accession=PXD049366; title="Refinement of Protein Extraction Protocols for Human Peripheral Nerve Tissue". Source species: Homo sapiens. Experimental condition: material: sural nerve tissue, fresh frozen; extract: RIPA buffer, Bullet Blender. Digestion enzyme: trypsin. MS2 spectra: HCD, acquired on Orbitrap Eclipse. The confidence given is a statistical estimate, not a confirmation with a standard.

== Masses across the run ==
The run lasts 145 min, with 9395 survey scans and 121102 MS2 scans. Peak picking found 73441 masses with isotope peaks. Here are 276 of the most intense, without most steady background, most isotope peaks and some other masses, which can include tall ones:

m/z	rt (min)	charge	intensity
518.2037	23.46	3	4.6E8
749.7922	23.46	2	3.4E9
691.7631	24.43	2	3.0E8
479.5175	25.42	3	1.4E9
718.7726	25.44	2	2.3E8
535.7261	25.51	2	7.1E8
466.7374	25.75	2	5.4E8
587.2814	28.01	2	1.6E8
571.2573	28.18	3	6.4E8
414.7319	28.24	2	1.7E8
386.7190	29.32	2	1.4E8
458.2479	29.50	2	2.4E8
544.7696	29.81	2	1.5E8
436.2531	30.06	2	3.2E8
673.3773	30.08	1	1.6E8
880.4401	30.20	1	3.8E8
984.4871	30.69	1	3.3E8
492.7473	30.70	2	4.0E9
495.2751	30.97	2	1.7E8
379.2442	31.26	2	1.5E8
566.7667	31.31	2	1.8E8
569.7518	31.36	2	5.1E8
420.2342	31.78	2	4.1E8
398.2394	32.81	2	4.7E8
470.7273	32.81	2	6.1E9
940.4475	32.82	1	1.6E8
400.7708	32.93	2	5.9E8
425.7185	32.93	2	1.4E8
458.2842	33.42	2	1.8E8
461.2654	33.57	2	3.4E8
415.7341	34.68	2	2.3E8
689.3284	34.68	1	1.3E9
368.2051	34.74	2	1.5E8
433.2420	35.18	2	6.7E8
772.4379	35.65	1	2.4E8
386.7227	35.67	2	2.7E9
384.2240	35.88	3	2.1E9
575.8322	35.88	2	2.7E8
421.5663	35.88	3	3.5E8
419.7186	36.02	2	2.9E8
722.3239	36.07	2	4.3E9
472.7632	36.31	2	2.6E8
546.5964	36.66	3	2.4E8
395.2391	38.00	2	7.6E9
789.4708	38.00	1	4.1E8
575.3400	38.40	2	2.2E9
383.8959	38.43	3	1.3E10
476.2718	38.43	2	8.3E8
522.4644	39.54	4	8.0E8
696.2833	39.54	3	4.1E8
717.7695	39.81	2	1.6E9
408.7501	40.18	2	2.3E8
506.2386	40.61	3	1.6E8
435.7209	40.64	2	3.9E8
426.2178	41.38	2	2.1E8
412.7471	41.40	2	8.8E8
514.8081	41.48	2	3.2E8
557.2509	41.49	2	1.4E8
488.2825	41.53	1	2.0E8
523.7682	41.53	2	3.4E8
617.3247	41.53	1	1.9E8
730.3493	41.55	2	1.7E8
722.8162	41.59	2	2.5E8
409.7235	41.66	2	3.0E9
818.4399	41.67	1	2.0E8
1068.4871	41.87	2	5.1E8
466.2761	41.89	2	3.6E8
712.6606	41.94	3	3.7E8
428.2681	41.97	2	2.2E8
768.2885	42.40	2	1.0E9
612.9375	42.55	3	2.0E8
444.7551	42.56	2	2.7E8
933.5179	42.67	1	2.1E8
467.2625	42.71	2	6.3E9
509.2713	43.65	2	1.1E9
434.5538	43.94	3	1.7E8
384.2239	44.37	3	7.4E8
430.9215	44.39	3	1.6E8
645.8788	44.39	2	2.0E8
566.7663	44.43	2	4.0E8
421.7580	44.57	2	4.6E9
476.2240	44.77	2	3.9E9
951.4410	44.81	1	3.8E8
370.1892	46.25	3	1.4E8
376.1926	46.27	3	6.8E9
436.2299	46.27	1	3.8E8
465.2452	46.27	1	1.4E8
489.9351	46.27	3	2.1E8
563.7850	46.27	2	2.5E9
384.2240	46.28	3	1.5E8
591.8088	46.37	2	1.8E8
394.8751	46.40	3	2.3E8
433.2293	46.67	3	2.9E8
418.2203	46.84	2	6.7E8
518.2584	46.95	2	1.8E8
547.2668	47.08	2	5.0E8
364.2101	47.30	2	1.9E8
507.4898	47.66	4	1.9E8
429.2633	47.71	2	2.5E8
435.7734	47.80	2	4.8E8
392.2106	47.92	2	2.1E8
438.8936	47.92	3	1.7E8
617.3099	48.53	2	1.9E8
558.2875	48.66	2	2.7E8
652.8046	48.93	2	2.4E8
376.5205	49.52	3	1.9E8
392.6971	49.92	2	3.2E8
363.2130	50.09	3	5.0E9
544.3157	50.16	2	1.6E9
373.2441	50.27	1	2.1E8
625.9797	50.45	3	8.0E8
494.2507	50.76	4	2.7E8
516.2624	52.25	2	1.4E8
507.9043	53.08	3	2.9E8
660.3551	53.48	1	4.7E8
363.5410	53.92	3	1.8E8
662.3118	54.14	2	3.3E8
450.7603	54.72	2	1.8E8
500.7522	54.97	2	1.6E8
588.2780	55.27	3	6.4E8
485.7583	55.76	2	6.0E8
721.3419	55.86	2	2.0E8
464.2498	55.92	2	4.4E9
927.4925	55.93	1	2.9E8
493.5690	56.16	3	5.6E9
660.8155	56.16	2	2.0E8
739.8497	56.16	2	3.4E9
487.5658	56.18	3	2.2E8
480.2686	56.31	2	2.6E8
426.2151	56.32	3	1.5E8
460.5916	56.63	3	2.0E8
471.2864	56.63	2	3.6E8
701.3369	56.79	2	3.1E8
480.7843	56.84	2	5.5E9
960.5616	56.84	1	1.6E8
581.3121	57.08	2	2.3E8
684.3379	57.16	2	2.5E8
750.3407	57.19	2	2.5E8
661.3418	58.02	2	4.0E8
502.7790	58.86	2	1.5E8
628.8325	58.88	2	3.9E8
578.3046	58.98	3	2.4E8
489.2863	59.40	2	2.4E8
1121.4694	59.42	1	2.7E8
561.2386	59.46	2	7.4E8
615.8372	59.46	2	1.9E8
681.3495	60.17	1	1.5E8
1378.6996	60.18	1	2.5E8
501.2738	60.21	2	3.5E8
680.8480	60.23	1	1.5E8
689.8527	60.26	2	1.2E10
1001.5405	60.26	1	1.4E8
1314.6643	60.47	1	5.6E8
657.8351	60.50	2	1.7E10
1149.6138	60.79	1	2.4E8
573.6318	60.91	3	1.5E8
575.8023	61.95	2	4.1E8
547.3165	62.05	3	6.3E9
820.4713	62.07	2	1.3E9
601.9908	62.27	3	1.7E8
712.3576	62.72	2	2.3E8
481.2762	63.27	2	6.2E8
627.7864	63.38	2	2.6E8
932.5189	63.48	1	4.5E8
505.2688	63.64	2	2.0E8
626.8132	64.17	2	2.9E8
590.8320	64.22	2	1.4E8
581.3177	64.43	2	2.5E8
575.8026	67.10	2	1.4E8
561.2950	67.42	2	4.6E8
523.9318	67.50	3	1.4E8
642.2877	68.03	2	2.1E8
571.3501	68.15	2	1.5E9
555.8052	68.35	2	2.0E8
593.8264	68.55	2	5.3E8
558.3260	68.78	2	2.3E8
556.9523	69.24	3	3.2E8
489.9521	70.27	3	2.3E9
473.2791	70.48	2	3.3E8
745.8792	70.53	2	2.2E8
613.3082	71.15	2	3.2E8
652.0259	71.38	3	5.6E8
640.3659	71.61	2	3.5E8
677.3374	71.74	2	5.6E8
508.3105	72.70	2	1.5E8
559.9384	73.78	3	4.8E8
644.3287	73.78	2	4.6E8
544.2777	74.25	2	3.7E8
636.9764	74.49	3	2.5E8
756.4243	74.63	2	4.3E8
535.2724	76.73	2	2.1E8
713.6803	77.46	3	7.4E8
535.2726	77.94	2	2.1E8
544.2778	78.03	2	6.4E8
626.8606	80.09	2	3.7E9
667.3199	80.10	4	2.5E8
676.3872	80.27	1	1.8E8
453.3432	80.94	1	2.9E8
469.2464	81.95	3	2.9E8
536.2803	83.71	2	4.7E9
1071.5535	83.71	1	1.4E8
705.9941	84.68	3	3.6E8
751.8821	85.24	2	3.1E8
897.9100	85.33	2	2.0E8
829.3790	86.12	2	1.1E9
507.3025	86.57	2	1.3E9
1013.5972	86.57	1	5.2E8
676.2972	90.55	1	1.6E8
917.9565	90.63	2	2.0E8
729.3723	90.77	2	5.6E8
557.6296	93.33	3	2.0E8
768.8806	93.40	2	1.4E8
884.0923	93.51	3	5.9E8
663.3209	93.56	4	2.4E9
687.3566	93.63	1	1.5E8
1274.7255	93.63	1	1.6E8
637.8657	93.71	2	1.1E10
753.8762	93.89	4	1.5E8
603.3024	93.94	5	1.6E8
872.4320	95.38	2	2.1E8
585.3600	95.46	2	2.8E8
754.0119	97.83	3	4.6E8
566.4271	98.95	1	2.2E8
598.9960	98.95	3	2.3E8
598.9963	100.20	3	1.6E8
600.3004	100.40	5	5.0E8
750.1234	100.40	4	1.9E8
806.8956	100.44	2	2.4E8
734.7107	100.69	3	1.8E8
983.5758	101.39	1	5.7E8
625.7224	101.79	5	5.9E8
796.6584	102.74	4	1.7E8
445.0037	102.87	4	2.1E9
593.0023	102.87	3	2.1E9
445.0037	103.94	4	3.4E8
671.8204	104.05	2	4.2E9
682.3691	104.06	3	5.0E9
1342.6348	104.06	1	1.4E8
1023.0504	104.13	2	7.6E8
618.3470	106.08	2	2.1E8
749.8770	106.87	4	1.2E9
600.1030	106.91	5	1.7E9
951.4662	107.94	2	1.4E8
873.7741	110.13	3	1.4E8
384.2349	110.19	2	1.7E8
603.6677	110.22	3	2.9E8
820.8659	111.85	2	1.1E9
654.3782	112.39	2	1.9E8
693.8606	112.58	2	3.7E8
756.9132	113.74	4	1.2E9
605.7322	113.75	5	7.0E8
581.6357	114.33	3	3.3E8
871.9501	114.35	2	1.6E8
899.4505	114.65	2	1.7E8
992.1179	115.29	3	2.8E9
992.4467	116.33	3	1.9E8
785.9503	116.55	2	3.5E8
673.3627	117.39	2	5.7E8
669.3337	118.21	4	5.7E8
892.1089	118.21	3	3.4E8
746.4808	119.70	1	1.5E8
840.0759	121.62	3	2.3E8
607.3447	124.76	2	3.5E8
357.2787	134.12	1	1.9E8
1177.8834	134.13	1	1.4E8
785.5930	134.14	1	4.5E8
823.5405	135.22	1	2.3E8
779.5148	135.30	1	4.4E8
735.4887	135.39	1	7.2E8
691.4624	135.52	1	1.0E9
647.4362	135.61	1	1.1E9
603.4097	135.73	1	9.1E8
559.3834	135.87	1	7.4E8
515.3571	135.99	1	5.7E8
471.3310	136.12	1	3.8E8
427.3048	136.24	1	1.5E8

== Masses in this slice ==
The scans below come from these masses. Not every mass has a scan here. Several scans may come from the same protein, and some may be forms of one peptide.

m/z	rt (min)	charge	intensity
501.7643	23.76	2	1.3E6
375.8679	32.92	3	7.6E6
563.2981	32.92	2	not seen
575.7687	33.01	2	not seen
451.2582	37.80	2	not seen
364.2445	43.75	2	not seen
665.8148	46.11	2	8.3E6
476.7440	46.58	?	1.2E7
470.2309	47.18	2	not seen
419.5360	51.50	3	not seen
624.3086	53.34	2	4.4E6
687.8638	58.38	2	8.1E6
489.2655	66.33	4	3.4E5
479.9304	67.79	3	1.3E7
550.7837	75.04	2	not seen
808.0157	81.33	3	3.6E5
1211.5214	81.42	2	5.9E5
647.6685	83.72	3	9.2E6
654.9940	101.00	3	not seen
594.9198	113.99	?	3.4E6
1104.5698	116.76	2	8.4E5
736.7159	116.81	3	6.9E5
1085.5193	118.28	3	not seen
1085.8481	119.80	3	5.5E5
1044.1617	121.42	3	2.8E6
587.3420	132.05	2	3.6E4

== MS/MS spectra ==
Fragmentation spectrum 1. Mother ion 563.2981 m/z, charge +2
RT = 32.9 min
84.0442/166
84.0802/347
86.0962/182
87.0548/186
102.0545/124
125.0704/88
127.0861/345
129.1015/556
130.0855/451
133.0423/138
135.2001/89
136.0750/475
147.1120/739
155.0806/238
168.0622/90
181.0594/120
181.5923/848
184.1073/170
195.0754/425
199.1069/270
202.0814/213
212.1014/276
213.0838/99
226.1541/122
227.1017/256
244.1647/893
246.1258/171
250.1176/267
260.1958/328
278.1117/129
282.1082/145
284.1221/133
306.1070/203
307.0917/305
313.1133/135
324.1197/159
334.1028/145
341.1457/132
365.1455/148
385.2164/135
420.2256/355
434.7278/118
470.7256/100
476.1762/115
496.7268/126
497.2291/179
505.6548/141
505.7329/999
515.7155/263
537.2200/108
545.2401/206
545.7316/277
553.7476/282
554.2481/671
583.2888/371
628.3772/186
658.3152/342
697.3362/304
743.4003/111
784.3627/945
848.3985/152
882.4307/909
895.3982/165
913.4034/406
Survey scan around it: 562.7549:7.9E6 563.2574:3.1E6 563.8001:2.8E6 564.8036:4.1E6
Putative peptide: GPEVDIRDPK [0.99]
From: Neuroblast differentiation-associated protein AHNAK (AHNAK, Q09666)
Annotation: 84.0442 -> imm. E-H2O, 84.0802 -> imm. K-NH3, 86.0962 -> imm. L/I, 102.0545 -> imm. E, 127.0861 -> a2, 129.1015 -> y1-H2O, 130.0855 -> y1-NH3, 147.1120 -> y1, 155.0806 -> b2, 226.1541 -> y2-H2O, 244.1647 -> y2, 284.1221 -> b3, 385.2164 -> int(DIR), 628.3772 -> y5, 743.4003 -> y6, 882.4307 -> b8
Probable co-eluting peptide: NPESNYC(+57.02)LK, 2+, precursor 562.76. Ions: 212.1014 -> b2, 260.1958 -> y2, 341.1457 -> b3, 420.2256 -> y3, 583.2888 -> y4, 784.3627 -> y6, 913.4034 -> y7

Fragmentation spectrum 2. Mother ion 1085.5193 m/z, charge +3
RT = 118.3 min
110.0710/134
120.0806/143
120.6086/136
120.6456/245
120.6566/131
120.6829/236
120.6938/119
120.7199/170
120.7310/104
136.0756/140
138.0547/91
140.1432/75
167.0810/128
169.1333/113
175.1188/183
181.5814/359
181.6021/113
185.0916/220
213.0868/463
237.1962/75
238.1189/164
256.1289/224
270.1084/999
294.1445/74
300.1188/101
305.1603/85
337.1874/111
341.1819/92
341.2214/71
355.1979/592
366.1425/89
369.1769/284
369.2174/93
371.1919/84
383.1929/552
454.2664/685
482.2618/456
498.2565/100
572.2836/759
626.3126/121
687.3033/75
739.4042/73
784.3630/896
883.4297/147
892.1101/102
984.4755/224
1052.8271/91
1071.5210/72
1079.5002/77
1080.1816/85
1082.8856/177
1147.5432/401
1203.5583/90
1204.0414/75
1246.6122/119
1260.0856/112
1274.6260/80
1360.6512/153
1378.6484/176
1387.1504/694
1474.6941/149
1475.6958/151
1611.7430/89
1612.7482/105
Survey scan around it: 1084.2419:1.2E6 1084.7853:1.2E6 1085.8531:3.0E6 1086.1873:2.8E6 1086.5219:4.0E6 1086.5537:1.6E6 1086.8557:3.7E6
Putative peptide: VPDGLPSALEQLYMEHNNVYTVPDSYFR [0.90]
From: Fibromodulin (FMOD, Q06828)
Annotation: 110.0710 -> imm. H, 120.0806 -> imm. F, 136.0756 -> imm. Y, 167.0810 -> int(PS-H2O), 169.1333 -> a2, 175.1188 -> y1, 185.0916 -> int(PS), 213.0868 -> int(PD), 238.1189 -> int(PSA-H2O), 256.1289 -> int(PSA), 270.1084 -> int(PDG), 294.1445 -> b3-H2O, 300.1188 -> int(PDS), 305.1603 -> y2-NH3, 341.1819 -> a4, 355.1979 -> int(GLPS), 369.1769 -> b4, 371.1919 -> int(LEQ), 383.1929 -> int(PDGL), 454.2664 -> a5, 482.2618 -> b5, 498.2565 -> int(PSALE), 572.2836 -> y4, 626.3126 -> int(PSALEQ), 687.3033 -> y5, 784.3630 -> y6, 883.4297 -> y7, 984.4755 -> y8, 1147.5432 -> y9, 1246.6122 -> y10, 1360.6512 -> y11, 1378.6484 -> y23-NH3^2, 1387.1504 -> y23^2, 1474.6941 -> y12, 1475.6958 -> y12 13C, 1611.7430 -> y13, 1612.7482 -> y13 13C

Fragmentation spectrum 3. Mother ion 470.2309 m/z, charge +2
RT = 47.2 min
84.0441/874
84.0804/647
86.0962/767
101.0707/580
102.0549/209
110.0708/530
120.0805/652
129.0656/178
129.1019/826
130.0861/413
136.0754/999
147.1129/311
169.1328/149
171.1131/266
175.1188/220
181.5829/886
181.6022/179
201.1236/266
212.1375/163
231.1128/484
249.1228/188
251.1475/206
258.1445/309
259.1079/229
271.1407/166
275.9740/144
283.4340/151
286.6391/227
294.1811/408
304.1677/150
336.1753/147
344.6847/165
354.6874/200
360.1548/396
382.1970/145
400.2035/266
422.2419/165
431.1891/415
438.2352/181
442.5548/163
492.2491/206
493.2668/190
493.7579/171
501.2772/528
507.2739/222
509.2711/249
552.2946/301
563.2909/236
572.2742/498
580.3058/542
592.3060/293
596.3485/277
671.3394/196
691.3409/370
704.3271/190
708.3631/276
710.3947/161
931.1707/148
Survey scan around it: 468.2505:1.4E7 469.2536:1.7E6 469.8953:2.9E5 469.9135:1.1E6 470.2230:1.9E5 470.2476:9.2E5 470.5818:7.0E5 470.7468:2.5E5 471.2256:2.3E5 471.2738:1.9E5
Putative peptide: TGSNAAQYK [0.95]
From: Actin filament-associated protein 1 (AFAP1, Q8N556)
Annotation: 84.0441 -> imm. Q-NH3, 84.0804 -> imm. K-NH3, 101.0707 -> imm. Q, 129.1019 -> y1-H2O, 130.0861 -> y1-NH3, 136.0754 -> imm. Y, 147.1129 -> y1, 271.1407 -> int(AAQ), 360.1548 -> b4, 431.1891 -> b5, 438.2352 -> y3, 492.2491 -> y4-NH3, 509.2711 -> y4, 580.3058 -> y5

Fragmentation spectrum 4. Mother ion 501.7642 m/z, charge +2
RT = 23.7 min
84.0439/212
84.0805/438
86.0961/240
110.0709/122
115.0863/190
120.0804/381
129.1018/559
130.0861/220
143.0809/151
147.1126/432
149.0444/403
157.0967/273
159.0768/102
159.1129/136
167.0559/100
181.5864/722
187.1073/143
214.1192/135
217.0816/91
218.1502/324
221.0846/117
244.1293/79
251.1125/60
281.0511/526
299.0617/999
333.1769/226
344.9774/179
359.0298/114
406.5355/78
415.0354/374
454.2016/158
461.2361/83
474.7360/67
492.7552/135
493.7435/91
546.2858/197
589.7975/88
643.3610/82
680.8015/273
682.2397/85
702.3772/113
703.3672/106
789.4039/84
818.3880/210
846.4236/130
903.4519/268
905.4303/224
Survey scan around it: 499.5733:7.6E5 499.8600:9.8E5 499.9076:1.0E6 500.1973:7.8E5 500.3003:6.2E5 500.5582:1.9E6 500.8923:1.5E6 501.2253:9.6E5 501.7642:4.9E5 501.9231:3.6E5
Putative peptide: VGGSGVNVN(+0.98)AK [0.95]
From: Neuroblast differentiation-associated protein AHNAK (AHNAK, Q09666)
Annotation: 84.0805 -> imm. K-NH3, 129.1018 -> a2, 130.0861 -> y1-NH3, 147.1126 -> y1, 157.0967 -> b2, 214.1192 -> b3, 218.1502 -> y2, 244.1293 -> int(SGV), 333.1769 -> y3, 492.7552 -> precursor-H2O^2, 546.2858 -> y5, 702.3772 -> y7, 789.4039 -> y8, 846.4236 -> y9, 903.4519 -> y10

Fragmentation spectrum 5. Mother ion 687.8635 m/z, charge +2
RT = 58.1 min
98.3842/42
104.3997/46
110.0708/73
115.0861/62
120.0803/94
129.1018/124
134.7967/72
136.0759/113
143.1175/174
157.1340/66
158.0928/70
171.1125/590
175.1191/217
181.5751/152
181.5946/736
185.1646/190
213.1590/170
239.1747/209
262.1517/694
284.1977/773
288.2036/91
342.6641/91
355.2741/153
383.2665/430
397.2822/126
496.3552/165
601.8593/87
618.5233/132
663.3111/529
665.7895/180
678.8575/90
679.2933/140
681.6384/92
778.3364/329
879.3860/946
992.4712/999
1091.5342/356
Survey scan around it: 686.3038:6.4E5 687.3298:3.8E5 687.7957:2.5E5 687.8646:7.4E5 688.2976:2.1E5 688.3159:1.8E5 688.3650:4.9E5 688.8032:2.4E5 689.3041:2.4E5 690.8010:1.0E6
Putative peptide: VALVITDGQTDSR [0.99]
From: Collagen alpha-1(XXVIII) chain (COL28A1, Q2UY09)
Annotation: 143.1175 -> a2, 158.0928 -> y1-NH3, 171.1125 -> b2, 175.1191 -> y1, 185.1646 -> int(LV-CO), 213.1590 -> int(LV), 262.1517 -> y2, 284.1977 -> b3, 355.2741 -> a4, 383.2665 -> b4, 397.2822 -> int(ALVI), 496.3552 -> b5, 663.3111 -> y6, 678.8575 -> precursor-H2O^2, 778.3364 -> y7, 879.3860 -> y8, 992.4712 -> y9, 1091.5342 -> y10

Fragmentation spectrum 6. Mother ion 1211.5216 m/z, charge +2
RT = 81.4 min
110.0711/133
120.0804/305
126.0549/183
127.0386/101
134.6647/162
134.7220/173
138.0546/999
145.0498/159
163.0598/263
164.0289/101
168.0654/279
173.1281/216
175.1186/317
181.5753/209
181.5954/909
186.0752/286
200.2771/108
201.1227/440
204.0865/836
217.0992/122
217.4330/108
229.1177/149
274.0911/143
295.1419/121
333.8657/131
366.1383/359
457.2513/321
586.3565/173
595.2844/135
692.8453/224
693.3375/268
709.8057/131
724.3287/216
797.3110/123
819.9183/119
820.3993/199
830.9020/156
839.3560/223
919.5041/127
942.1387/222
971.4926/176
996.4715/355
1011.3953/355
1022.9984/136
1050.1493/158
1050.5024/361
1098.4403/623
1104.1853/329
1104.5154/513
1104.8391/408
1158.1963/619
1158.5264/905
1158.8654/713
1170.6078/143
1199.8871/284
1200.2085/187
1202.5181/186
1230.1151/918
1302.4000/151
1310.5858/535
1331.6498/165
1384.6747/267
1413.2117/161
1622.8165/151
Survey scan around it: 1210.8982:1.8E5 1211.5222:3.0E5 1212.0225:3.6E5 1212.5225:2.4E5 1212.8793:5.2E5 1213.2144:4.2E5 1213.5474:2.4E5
Putative peptide: EVFSSC(+57.02)SSEVVLSGDDEEYQR [0.90]
From: Neuroblast differentiation-associated protein AHNAK (AHNAK, Q09666)
Annotation: 120.0804 -> imm. F, 175.1186 -> y1, 201.1227 -> a2, 229.1177 -> b2, 595.2844 -> y4, 724.3287 -> y5, 797.3110 -> b7, 839.3560 -> y6, 1011.3953 -> y8, 1098.4403 -> y9, 1202.5181 -> precursor-H2O^2, 1310.5858 -> y11

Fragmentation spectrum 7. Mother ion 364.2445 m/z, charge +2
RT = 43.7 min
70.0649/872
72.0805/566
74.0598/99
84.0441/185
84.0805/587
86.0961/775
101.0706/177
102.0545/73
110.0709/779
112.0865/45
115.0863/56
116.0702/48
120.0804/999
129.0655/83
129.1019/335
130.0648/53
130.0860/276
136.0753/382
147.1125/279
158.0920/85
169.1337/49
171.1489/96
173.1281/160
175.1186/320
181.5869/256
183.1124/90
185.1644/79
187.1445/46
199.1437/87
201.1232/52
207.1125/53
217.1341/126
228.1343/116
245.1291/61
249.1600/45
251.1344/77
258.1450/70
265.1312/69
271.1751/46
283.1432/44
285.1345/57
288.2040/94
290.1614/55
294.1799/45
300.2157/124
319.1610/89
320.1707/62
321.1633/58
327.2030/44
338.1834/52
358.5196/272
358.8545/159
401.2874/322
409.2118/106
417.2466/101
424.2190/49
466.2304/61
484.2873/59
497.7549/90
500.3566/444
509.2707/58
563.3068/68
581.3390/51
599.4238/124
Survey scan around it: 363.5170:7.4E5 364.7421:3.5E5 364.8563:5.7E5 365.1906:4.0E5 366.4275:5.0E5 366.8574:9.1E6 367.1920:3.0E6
Putative peptide: GAVVILR [0.95]
From: Integrin alpha-7 (ITGA7, Q13683)
Annotation: 72.0805 -> imm. V, 86.0961 -> imm. L/I, 101.0706 -> a2, 112.0865 -> imm. R-NH3, 129.0655 -> b2, 158.0920 -> y1-NH3, 175.1186 -> y1, 228.1343 -> b3, 271.1751 -> y2-NH3, 288.2040 -> y2, 300.2157 -> y5^2, 327.2030 -> b4, 401.2874 -> y3, 500.3566 -> y4, 599.4238 -> y5

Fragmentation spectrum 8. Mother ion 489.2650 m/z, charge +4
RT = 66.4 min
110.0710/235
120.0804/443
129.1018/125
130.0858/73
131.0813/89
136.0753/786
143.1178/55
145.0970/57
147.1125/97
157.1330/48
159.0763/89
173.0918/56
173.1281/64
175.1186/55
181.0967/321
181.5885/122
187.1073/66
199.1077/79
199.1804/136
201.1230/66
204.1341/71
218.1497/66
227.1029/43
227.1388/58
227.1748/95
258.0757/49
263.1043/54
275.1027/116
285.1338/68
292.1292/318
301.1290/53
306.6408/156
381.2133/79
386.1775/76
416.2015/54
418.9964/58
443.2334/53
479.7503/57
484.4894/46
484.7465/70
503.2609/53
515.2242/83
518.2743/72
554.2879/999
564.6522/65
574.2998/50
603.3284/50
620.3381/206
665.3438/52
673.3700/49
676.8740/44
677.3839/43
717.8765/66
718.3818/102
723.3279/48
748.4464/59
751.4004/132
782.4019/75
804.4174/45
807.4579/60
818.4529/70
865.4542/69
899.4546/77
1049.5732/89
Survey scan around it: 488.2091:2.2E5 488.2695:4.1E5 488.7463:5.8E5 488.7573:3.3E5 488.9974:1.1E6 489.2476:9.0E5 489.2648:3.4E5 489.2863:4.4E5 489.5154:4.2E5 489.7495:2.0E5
Putative peptide: FDVTLLHTKPEVAAQER [0.90]
From: Advillin (AVIL, O75366)
Annotation: 110.0710 -> imm. H, 120.0804 -> imm. F, 175.1186 -> y1, 263.1043 -> b2, 503.2609 -> y4, 564.6522 -> y15^3, 574.2998 -> y5, 673.3700 -> y6, 717.8765 -> b13-NH3^2, 718.3818 -> b13-NH3^2 13C, 899.4546 -> y8

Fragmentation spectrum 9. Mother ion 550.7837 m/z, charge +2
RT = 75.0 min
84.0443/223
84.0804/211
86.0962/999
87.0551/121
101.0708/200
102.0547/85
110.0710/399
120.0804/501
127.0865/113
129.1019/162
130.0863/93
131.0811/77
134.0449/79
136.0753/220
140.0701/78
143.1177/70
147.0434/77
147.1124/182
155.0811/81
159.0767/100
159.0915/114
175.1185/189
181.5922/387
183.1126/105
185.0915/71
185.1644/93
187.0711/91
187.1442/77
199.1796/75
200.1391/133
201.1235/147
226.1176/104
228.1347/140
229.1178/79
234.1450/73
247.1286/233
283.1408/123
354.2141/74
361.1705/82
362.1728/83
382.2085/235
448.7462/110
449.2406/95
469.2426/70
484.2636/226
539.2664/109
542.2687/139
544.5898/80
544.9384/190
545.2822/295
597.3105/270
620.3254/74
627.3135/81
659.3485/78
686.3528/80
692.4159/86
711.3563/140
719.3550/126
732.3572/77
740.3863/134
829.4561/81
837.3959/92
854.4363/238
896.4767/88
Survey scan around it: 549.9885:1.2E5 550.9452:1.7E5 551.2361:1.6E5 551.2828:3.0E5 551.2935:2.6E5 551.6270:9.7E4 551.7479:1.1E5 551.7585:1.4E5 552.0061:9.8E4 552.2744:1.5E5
Putative peptide: GPQVSSALNLD [0.99]
From: Neuroblast differentiation-associated protein AHNAK (AHNAK, Q09666)
Annotation: 84.0443 -> imm. Q-NH3, 86.0962 -> imm. L/I, 87.0551 -> imm. N, 101.0708 -> imm. Q, 127.0865 -> a2, 134.0449 -> y1, 155.0811 -> b2, 229.1178 -> y2-H2O, 247.1286 -> y2, 283.1408 -> b3, 354.2141 -> a4, 361.1705 -> y3, 382.2085 -> b4, 469.2426 -> b5, 542.2687 -> precursor-NH3^2, 627.3135 -> b7, 719.3550 -> y7, 740.3863 -> b8, 837.3959 -> b9-NH3, 854.4363 -> b9

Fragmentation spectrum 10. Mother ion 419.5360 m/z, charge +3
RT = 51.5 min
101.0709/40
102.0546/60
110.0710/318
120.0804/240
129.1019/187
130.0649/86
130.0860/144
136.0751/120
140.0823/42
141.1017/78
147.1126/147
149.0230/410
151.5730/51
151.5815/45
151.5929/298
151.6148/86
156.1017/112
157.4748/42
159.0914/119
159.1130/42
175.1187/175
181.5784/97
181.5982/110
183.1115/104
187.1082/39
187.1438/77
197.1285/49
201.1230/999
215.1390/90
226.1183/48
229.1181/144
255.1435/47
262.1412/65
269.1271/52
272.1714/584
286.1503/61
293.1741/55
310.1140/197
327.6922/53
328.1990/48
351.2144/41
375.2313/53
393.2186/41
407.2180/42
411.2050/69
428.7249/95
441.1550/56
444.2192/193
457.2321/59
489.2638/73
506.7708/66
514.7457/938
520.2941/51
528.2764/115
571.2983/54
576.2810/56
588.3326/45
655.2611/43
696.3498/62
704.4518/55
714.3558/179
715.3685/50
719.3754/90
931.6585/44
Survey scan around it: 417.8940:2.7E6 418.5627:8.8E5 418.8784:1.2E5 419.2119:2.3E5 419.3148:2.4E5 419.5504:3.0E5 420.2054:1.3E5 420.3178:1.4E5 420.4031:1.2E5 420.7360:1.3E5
Putative peptide: DIDGHMVNLDK [0.99]
From: Phospholipid hydroperoxide glutathione peroxidase GPX4 (GPX4, P36969)
Annotation: 110.0710 -> imm. H, 129.1019 -> y1-H2O, 130.0860 -> y1-NH3, 147.1126 -> y1, 201.1230 -> a2, 229.1181 -> b2, 262.1412 -> y2, 310.1140 -> int(DGH), 375.2313 -> y3, 428.7249 -> y7^2, 441.1550 -> int(DGHM), 457.2321 -> y8^2, 489.2638 -> y4, 514.7457 -> y9^2, 571.2983 -> y10^2, 588.3326 -> y5, 719.3754 -> y6

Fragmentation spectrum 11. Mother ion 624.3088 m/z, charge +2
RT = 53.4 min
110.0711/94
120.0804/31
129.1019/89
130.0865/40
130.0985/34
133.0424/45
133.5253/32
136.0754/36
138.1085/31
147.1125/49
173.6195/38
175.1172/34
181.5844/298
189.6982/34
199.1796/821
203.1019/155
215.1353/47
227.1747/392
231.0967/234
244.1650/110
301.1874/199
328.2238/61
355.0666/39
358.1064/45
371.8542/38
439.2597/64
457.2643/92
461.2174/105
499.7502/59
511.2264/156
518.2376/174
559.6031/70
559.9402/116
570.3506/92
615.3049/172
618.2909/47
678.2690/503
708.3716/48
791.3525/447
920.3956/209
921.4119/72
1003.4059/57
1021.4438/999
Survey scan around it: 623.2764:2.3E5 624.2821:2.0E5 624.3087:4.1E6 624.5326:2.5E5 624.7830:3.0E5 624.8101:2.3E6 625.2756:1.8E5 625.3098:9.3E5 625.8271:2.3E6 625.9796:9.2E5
Putative peptide: LITEIC(+57.02)GC(+57.02)GPK [0.99]
From: Collagen alpha-1(XXVIII) chain (COL28A1, Q2UY09)
Annotation: 129.1019 -> y1-H2O, 130.0865 -> y1-NH3, 133.0424 -> imm. C(cam), 147.1125 -> y1, 199.1796 -> a2, 203.1019 -> int(TE-CO), 227.1747 -> b2, 231.0967 -> int(TE), 244.1650 -> y2, 301.1874 -> y3, 328.2238 -> b3, 439.2597 -> b4-H2O, 457.2643 -> b4, 461.2174 -> y4, 511.2264 -> y9^2, 518.2376 -> y5, 570.3506 -> b5, 615.3049 -> precursor-H2O^2, 678.2690 -> y6, 791.3525 -> y7, 920.3956 -> y8, 1021.4438 -> y9

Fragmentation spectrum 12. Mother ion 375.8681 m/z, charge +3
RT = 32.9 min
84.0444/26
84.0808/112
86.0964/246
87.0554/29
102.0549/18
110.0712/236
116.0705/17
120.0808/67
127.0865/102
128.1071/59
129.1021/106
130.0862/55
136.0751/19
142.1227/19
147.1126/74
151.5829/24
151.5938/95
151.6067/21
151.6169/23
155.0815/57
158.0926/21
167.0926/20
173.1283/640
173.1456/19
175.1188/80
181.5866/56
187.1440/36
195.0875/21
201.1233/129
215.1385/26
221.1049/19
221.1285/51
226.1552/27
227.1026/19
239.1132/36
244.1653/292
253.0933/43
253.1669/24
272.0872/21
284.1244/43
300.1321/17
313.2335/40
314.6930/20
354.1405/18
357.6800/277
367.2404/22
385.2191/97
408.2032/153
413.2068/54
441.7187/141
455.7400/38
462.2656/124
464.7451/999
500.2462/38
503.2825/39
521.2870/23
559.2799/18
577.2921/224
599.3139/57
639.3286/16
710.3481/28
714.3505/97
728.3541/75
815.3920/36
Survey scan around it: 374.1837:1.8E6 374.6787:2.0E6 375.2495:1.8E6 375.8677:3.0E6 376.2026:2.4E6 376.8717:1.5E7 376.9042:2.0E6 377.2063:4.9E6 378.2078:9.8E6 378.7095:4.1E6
The same neutral mass as scan 1, at another charge and at about the same time. The peaks in common include that scan's b2, b3, y1 and y2.
Putative peptide: GPEVDIRDPK [0.99]
From: Neuroblast differentiation-associated protein AHNAK (AHNAK, Q09666)
Annotation: 84.0444 -> imm. E-H2O, 84.0808 -> imm. K-NH3, 86.0964 -> imm. L/I, 102.0549 -> imm. E, 127.0865 -> a2, 129.1021 -> y1-H2O, 130.0862 -> y1-NH3, 147.1126 -> y1, 155.0815 -> b2, 226.1552 -> y2-H2O, 244.1653 -> y2, 284.1244 -> b3, 314.6930 -> y5^2, 441.7187 -> b8^2

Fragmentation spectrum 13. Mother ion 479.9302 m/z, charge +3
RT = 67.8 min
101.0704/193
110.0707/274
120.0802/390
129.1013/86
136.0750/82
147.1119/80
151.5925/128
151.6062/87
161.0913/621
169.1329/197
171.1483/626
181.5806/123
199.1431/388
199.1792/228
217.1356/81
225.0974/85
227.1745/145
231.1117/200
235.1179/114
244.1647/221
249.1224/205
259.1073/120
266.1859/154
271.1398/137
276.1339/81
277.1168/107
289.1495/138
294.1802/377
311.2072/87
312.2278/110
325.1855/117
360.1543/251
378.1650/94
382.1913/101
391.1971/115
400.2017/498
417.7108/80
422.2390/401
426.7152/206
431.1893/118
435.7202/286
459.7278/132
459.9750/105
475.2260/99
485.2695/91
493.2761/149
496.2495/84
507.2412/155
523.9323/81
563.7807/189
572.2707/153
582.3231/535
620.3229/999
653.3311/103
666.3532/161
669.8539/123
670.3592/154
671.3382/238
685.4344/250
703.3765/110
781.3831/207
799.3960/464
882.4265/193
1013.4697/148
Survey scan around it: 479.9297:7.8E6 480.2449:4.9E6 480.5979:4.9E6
Putative peptide: VVLLMTDGIDHPK [0.99]
From: Collagen alpha-1(XXVIII) chain (COL28A1, Q2UY09)
Annotation: 110.0707 -> imm. H, 129.1013 -> y1-H2O, 147.1119 -> y1, 171.1483 -> a2, 199.1431 -> b2, 244.1647 -> y2, 312.2278 -> b3, 382.1913 -> y7-H2O^2, 391.1971 -> y7^2, 496.2495 -> y4, 507.2412 -> y9^2, 563.7807 -> y10^2, 620.3229 -> y11^2, 666.3532 -> y6, 669.8539 -> y12^2, 670.3592 -> y12^2 13C, 781.3831 -> y7, 882.4265 -> y8, 1013.4697 -> y9

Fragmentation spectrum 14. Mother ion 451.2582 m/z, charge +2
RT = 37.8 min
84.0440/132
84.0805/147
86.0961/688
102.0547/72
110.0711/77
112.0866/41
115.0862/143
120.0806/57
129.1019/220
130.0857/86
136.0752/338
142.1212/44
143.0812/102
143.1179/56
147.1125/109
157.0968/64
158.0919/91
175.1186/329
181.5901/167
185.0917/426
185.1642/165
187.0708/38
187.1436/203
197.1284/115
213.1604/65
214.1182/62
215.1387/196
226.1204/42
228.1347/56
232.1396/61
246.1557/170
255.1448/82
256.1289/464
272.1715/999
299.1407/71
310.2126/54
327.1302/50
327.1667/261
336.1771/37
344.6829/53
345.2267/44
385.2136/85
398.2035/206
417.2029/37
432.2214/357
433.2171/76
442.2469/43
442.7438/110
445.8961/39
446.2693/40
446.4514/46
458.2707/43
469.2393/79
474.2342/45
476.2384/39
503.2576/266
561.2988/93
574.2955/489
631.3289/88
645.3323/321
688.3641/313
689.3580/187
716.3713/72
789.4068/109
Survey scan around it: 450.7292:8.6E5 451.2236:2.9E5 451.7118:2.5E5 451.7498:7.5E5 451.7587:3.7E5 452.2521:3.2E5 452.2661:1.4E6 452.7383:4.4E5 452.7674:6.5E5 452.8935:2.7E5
Putative peptide: VLQDTLGR [0.99]
From: Advillin (AVIL, O75366)
Annotation: 84.0440 -> imm. Q-NH3, 86.0961 -> imm. L/I, 112.0866 -> imm. R-NH3, 158.0919 -> y1-NH3, 175.1186 -> y1, 185.1642 -> a2, 213.1604 -> b2, 232.1396 -> y2, 336.1771 -> y6-H2O^2, 345.2267 -> y3, 442.2469 -> precursor-H2O^2, 442.7438 -> precursor-NH3^2, 446.2693 -> y4, 561.2988 -> y5, 689.3580 -> y6
Probable co-eluting peptide: ITLTSDPR, 2+, precursor 451.75. Ions: 215.1387 -> b2, 272.1715 -> y2, 474.2342 -> y4, 631.3289 -> b6, 688.3641 -> y6, 789.4068 -> y7

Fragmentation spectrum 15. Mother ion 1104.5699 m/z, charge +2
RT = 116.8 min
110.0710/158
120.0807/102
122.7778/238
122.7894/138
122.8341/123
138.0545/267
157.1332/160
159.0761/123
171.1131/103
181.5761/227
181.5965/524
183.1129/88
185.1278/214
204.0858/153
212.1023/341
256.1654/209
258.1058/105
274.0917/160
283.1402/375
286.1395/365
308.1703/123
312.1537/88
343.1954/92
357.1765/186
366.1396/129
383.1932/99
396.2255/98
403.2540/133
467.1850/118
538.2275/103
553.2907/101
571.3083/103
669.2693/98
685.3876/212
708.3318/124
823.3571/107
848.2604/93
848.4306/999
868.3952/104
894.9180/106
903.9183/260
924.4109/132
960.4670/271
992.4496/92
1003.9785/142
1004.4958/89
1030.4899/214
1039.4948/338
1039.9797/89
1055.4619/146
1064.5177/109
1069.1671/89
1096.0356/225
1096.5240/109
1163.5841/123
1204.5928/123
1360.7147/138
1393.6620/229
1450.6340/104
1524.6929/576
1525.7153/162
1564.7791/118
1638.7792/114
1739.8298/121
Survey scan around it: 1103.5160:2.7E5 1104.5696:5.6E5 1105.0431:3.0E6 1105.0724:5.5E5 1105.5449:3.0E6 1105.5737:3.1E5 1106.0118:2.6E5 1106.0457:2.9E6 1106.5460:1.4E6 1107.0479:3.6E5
Putative peptide: LAALQFSSSVQIDPPFSSWK [0.90]
From: Collagen alpha-1(XXVIII) chain (COL28A1, Q2UY09)
Annotation: 120.0807 -> imm. F, 157.1332 -> a2, 185.1278 -> b2, 256.1654 -> b3, 357.1765 -> int(QID), 848.4306 -> y7, 1003.9785 -> y18-NH3^2, 1039.4948 -> y19-NH3^2, 1096.0356 -> precursor-NH3^2, 1204.5928 -> y10, 1360.7147 -> b13, 1564.7791 -> y14

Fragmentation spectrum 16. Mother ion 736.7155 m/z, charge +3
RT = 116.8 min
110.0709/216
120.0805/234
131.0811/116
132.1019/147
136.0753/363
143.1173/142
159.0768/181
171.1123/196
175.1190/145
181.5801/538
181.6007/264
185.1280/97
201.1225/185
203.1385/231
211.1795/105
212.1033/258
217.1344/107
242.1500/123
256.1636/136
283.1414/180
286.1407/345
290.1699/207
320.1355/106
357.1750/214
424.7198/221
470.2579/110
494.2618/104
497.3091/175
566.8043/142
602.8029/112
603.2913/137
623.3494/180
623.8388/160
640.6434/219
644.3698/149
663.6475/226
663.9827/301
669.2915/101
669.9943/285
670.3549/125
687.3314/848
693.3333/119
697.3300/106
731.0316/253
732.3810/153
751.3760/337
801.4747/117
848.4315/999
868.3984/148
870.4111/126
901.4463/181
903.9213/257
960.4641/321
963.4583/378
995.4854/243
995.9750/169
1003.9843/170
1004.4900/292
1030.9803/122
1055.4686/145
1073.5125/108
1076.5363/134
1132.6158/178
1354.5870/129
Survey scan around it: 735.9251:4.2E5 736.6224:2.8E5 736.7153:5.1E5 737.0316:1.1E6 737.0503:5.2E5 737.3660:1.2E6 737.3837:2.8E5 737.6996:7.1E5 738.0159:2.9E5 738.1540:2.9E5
The same neutral mass as scan 15, in a different charge state and at about the same time. The peaks in common include scan 15's b2, b3 and y7.
Putative peptide: LAALQFSSSVQIDPPFSSWK [0.90]
From: Collagen alpha-1(XXVIII) chain (COL28A1, Q2UY09)
Annotation: 120.0805 -> imm. F, 185.1280 -> b2, 256.1636 -> b3, 357.1750 -> int(QID), 424.7198 -> y7^2, 497.3091 -> b5, 602.8029 -> y10^2, 644.3698 -> b6, 687.3314 -> y12-NH3^2, 731.0316 -> precursor-NH3^3, 751.3760 -> y6, 848.4315 -> y7, 963.4583 -> y8, 1003.9843 -> y18-NH3^2, 1004.4900 -> y18-NH3^2 13C, 1076.5363 -> y9, 1132.6158 -> b11

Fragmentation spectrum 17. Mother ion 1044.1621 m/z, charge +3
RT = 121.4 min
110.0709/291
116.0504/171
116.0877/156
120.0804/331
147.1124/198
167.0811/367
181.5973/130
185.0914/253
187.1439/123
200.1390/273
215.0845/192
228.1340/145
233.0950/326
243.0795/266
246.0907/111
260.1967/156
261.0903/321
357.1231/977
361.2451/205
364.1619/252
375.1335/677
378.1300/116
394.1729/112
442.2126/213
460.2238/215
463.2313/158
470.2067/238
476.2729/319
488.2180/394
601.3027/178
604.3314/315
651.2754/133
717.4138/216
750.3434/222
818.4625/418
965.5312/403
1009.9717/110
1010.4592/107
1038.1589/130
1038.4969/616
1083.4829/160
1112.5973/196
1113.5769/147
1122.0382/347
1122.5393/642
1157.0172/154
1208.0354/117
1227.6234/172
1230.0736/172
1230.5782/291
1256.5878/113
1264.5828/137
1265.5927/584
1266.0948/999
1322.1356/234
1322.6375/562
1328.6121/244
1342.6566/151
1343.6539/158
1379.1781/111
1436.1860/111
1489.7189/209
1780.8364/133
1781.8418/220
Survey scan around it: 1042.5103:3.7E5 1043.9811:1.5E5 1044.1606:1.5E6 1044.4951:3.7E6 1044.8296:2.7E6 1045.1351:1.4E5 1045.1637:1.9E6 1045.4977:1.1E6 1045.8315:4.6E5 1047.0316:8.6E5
Putative peptide: EMNLIATDPEHVYQFDDFFTLQDTLK [0.99]
From: Collagen alpha-1(XXVIII) chain (COL28A1, Q2UY09)
Annotation: 110.0709 -> imm. H, 120.0804 -> imm. F, 147.1124 -> y1, 200.1390 -> int(NL-CO), 228.1340 -> int(NL), 233.0950 -> a2, 243.0795 -> b2-H2O, 246.0907 -> int(MN), 260.1967 -> y2, 261.0903 -> b2, 357.1231 -> b3-H2O, 361.2451 -> y3, 364.1619 -> int(PEH), 375.1335 -> b3, 378.1300 -> int(FDD), 460.2238 -> a4, 463.2313 -> int(PEHV), 470.2067 -> b4-H2O, 476.2729 -> y4, 488.2180 -> b4, 601.3027 -> b5, 604.3314 -> y5, 717.4138 -> y6, 818.4625 -> y7, 965.5312 -> y8, 1038.1589 -> precursor-H2O^3, 1038.4969 -> precursor-NH3^3, 1083.4829 -> b18^2, 1112.5973 -> y9, 1122.0382 -> y18^2, 1122.5393 -> y18^2 13C, 1157.0172 -> b19^2, 1227.6234 -> y10, 1230.0736 -> y20^2, 1230.5782 -> y20^2 13C, 1256.5878 -> y21-H2O^2, 1265.5927 -> y21^2, 1266.0948 -> y21^2 13C, 1322.1356 -> y22^2, 1322.6375 -> y22^2 13C, 1342.6566 -> y11, 1343.6539 -> y11 13C, 1489.7189 -> y12, 1780.8364 -> y14, 1781.8418 -> y14 13C

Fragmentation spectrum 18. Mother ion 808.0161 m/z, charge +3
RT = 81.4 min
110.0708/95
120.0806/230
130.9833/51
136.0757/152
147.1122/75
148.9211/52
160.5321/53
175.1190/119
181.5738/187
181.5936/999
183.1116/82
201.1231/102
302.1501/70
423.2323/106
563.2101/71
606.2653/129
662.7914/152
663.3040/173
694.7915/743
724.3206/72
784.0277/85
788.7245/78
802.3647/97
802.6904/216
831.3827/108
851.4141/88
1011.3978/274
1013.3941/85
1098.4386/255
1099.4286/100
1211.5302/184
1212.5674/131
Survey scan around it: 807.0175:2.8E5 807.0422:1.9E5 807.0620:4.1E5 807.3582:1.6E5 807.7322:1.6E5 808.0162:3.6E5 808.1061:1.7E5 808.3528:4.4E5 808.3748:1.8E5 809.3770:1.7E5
Same neutral mass as scan 6, at another charge and at about the same time. Recurring here: that scan's y1, y8 and y9.
Putative peptide: EVFSSC(+57.02)SSEVVLSGDDEEYQR [0.90]
From: Neuroblast differentiation-associated protein AHNAK (AHNAK, Q09666)
Annotation: 120.0806 -> imm. F, 136.0757 -> imm. Y, 175.1190 -> y1, 201.1231 -> a2, 606.2653 -> y10^2, 1011.3978 -> y8, 1013.3941 -> b9, 1098.4386 -> y9, 1211.5302 -> b11

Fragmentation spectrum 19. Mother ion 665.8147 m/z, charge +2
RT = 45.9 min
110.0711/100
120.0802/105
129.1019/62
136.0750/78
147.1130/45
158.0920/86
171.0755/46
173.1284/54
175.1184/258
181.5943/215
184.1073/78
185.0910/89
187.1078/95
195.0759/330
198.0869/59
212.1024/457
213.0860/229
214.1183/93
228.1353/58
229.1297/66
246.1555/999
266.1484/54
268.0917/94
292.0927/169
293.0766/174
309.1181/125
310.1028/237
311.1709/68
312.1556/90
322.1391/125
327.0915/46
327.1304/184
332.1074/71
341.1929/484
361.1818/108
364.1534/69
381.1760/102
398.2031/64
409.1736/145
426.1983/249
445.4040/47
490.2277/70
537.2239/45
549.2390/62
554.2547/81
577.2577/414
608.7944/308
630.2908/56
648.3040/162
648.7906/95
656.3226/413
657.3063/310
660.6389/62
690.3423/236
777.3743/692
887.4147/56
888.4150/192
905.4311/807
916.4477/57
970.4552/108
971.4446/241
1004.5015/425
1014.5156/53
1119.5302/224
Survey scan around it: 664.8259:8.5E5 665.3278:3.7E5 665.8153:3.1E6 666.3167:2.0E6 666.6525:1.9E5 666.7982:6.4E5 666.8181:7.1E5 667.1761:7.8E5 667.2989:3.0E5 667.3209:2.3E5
Putative peptide: NPDVQSISEDAR [0.99]
From: Collagen alpha-1(XXVIII) chain (COL28A1, Q2UY09)
Annotation: 158.0920 -> y1-NH3, 175.1184 -> y1, 184.1073 -> a2, 185.0910 -> int(PD-CO), 195.0759 -> b2-NH3, 212.1024 -> b2, 213.0860 -> int(PD), 228.1353 -> int(VQ), 229.1297 -> y2-NH3, 246.1555 -> y2, 309.1181 -> b3-H2O, 310.1028 -> b3-NH3, 312.1556 -> int(PDV), 327.1304 -> b3, 332.1074 -> int(SED), 361.1818 -> y3, 398.2031 -> a4, 409.1736 -> b4-NH3, 426.1983 -> b4, 490.2277 -> y4, 537.2239 -> b5-NH3, 554.2547 -> b5, 577.2577 -> y5, 608.7944 -> y11^2, 657.3063 -> precursor-NH3^2, 690.3423 -> y6, 777.3743 -> y7, 887.4147 -> y8-H2O, 888.4150 -> y8-NH3, 905.4311 -> y8, 970.4552 -> b9, 1004.5015 -> y9, 1119.5302 -> y10

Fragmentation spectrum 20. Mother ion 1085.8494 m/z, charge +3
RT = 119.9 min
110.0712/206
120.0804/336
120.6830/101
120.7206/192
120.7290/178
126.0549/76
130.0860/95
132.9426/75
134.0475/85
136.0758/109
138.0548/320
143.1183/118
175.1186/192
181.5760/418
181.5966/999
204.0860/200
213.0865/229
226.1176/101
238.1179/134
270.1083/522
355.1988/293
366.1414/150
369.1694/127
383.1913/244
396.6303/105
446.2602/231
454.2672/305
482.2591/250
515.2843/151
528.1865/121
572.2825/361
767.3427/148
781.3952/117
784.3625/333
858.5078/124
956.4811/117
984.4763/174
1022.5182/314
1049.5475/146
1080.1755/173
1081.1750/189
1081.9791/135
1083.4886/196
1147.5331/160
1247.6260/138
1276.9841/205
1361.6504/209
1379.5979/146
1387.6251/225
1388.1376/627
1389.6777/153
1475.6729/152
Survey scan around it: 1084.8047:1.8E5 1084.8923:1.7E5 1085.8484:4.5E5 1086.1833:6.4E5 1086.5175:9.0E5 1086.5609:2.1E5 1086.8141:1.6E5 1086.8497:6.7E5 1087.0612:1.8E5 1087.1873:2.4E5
Relative to scan 2, this peptide measures about 0.99 Da heavier. Shared peaks include scan 2's b5, y1, y4, y6, y8 and y9. Shifted by that mass, divided by the ion's charge: scan 2's y11 to 1361.6504, y12 to 1475.6729, y23^2 to 1387.6251.
Putative peptide: VPDGLPSALEQLYMEHNN(+0.98)VYTVPDSYFR [0.75] or VPDGLPSALEQLYMEHN(+0.98)NVYTVPDSYFR [0.10]
The peaks do not settle the modification site.
From: Fibromodulin (FMOD, Q06828)
Annotation for the first candidate: 110.0712 -> imm. H, 120.0804 -> imm. F, 136.0758 -> imm. Y, 175.1186 -> y1, 270.1083 -> int(PDG), 355.1988 -> int(GLPS), 383.1913 -> int(PDGL), 454.2672 -> a5, 482.2591 -> b5, 572.2825 -> y4, 767.3427 -> y6-NH3, 784.3625 -> y6, 984.4763 -> y8, 1080.1755 -> precursor-NH3^3, 1147.5331 -> y9, 1361.6504 -> y11, 1387.6251 -> y23^2, 1388.1376 -> y23^2 13C, 1475.6729 -> y12

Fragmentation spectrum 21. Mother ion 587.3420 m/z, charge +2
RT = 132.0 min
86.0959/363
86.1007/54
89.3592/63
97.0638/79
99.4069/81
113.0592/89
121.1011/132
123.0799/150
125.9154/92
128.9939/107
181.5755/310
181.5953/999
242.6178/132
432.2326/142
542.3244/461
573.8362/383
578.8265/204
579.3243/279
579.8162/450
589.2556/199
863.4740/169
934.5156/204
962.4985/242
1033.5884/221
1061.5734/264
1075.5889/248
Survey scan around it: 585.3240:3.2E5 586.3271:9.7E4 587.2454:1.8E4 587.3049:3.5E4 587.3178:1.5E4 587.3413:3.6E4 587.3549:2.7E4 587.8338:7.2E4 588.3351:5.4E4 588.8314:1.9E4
Putative peptide: RKM(+15.99)SLNPIAK [0.60]
From: Rho GTPase-activating protein 36 (ARHGAP36, Q6ZRI8), if the peptide is right
Annotation: 86.0959 -> imm. L/I, 432.2326 -> b3, 542.3244 -> y5, 578.8265 -> precursor-NH3^2, 579.3243 -> precursor-NH3^2 13C

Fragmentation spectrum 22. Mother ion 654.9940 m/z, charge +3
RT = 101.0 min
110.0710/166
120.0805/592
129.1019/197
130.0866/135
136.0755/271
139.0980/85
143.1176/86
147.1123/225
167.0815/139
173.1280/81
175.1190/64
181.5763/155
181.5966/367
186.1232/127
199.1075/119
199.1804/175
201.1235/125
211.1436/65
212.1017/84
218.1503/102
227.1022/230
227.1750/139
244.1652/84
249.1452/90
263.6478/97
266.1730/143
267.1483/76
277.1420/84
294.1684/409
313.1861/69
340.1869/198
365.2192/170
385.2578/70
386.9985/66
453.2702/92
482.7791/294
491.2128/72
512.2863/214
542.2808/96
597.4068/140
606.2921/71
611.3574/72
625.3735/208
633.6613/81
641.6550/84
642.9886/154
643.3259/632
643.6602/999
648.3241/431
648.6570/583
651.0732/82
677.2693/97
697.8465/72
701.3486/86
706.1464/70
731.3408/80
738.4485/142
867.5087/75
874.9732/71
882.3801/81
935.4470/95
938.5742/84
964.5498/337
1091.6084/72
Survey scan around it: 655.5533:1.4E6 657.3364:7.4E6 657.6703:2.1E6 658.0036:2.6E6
Putative peptide: no peptide assigned

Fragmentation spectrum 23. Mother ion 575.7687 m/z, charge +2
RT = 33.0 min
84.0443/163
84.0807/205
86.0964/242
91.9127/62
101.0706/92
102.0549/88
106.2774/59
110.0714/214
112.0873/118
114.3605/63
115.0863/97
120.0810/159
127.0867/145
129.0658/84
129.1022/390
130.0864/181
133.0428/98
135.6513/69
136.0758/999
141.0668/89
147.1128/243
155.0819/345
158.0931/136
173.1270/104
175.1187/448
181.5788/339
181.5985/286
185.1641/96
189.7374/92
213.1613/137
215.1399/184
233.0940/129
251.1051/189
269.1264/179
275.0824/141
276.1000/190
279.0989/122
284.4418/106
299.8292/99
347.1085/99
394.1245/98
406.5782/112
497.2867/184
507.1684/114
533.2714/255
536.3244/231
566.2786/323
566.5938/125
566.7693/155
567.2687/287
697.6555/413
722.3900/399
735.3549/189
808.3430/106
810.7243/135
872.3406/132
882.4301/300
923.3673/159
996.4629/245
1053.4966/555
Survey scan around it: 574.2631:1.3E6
Putative peptide: PGNC(+57.02)GEYVVR [0.99]
From: Collagen alpha-1(XXVIII) chain (COL28A1, Q2UY09)
Annotation: 84.0443 -> imm. E-H2O, 102.0549 -> imm. E, 112.0873 -> imm. R-NH3, 127.0867 -> a2, 133.0428 -> imm. C(cam), 136.0758 -> imm. Y, 155.0819 -> b2, 158.0931 -> y1-NH3, 175.1187 -> y1, 269.1264 -> b3, 536.3244 -> y4, 566.7693 -> precursor-H2O^2, 567.2687 -> precursor-NH3^2, 722.3900 -> y6, 882.4301 -> y7, 996.4629 -> y8, 1053.4966 -> y9

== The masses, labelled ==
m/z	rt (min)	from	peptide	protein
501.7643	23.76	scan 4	VGGSGVNVN(+0.98)AK	AHNAK
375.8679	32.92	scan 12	GPEVDIRDPK	AHNAK
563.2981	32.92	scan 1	GPEVDIRDPK	AHNAK
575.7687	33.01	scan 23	PGNC(+57.02)GEYVVR	COL28A1
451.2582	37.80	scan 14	VLQDTLGR	AVIL
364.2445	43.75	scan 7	GAVVILR	ITGA7
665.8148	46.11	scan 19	NPDVQSISEDAR	COL28A1
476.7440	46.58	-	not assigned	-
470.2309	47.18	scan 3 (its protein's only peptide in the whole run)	TGSNAAQYK	AFAP1 (rests on one peptide)
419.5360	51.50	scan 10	DIDGHMVNLDK	GPX4
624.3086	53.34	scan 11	LITEIC(+57.02)GC(+57.02)GPK	COL28A1
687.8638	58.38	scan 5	VALVITDGQTDSR	COL28A1
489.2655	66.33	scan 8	FDVTLLHTKPEVAAQER	AVIL
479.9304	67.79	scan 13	VVLLMTDGIDHPK	COL28A1
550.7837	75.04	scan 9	GPQVSSALNLD	AHNAK
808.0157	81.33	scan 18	EVFSSC(+57.02)SSEVVLSGDDEEYQR	AHNAK
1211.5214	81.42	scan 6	EVFSSC(+57.02)SSEVVLSGDDEEYQR	AHNAK
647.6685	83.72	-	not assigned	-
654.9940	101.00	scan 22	not assigned	-
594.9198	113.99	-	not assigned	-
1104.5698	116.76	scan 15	LAALQFSSSVQIDPPFSSWK	COL28A1
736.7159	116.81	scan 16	LAALQFSSSVQIDPPFSSWK	COL28A1
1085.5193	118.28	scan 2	VPDGLPSALEQLYMEHNNVYTVPDSYFR	FMOD
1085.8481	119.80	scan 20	VPDGLPSALEQLYMEHNN(+0.98)VYTVPDSYFR (site uncertain)	FMOD
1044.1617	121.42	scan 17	EMNLIATDPEHVYQFDDFFTLQDTLK	COL28A1
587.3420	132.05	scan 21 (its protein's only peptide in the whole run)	RKM(+15.99)SLNPIAK (uncertain)	ARHGAP36, if the peptide is right (rests on one peptide)

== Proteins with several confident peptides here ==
- Scans 1, 4, 6, 9, 12 and 18: 4 peptides of Neuroblast differentiation-associated protein AHNAK (AHNAK, Q09666). These scans cover residues 103-123, 253-263, 4624-4633 and 5599-5609 of its 5890 residues.
- Scans 5, 11, 13, 15, 16, 17, 19 and 23: 7 peptides of Collagen alpha-1(XXVIII) chain (COL28A1, Q2UY09). These scans cover residues 93-112, 155-179, 781-791, 898-910, 948-973 and 1078-1087 of its 1125 residues.
- Scans 8 and 14: 2 peptides of Advillin (AVIL, O75366). These scans cover residues 222-229 and 372-388 of its 819 residues.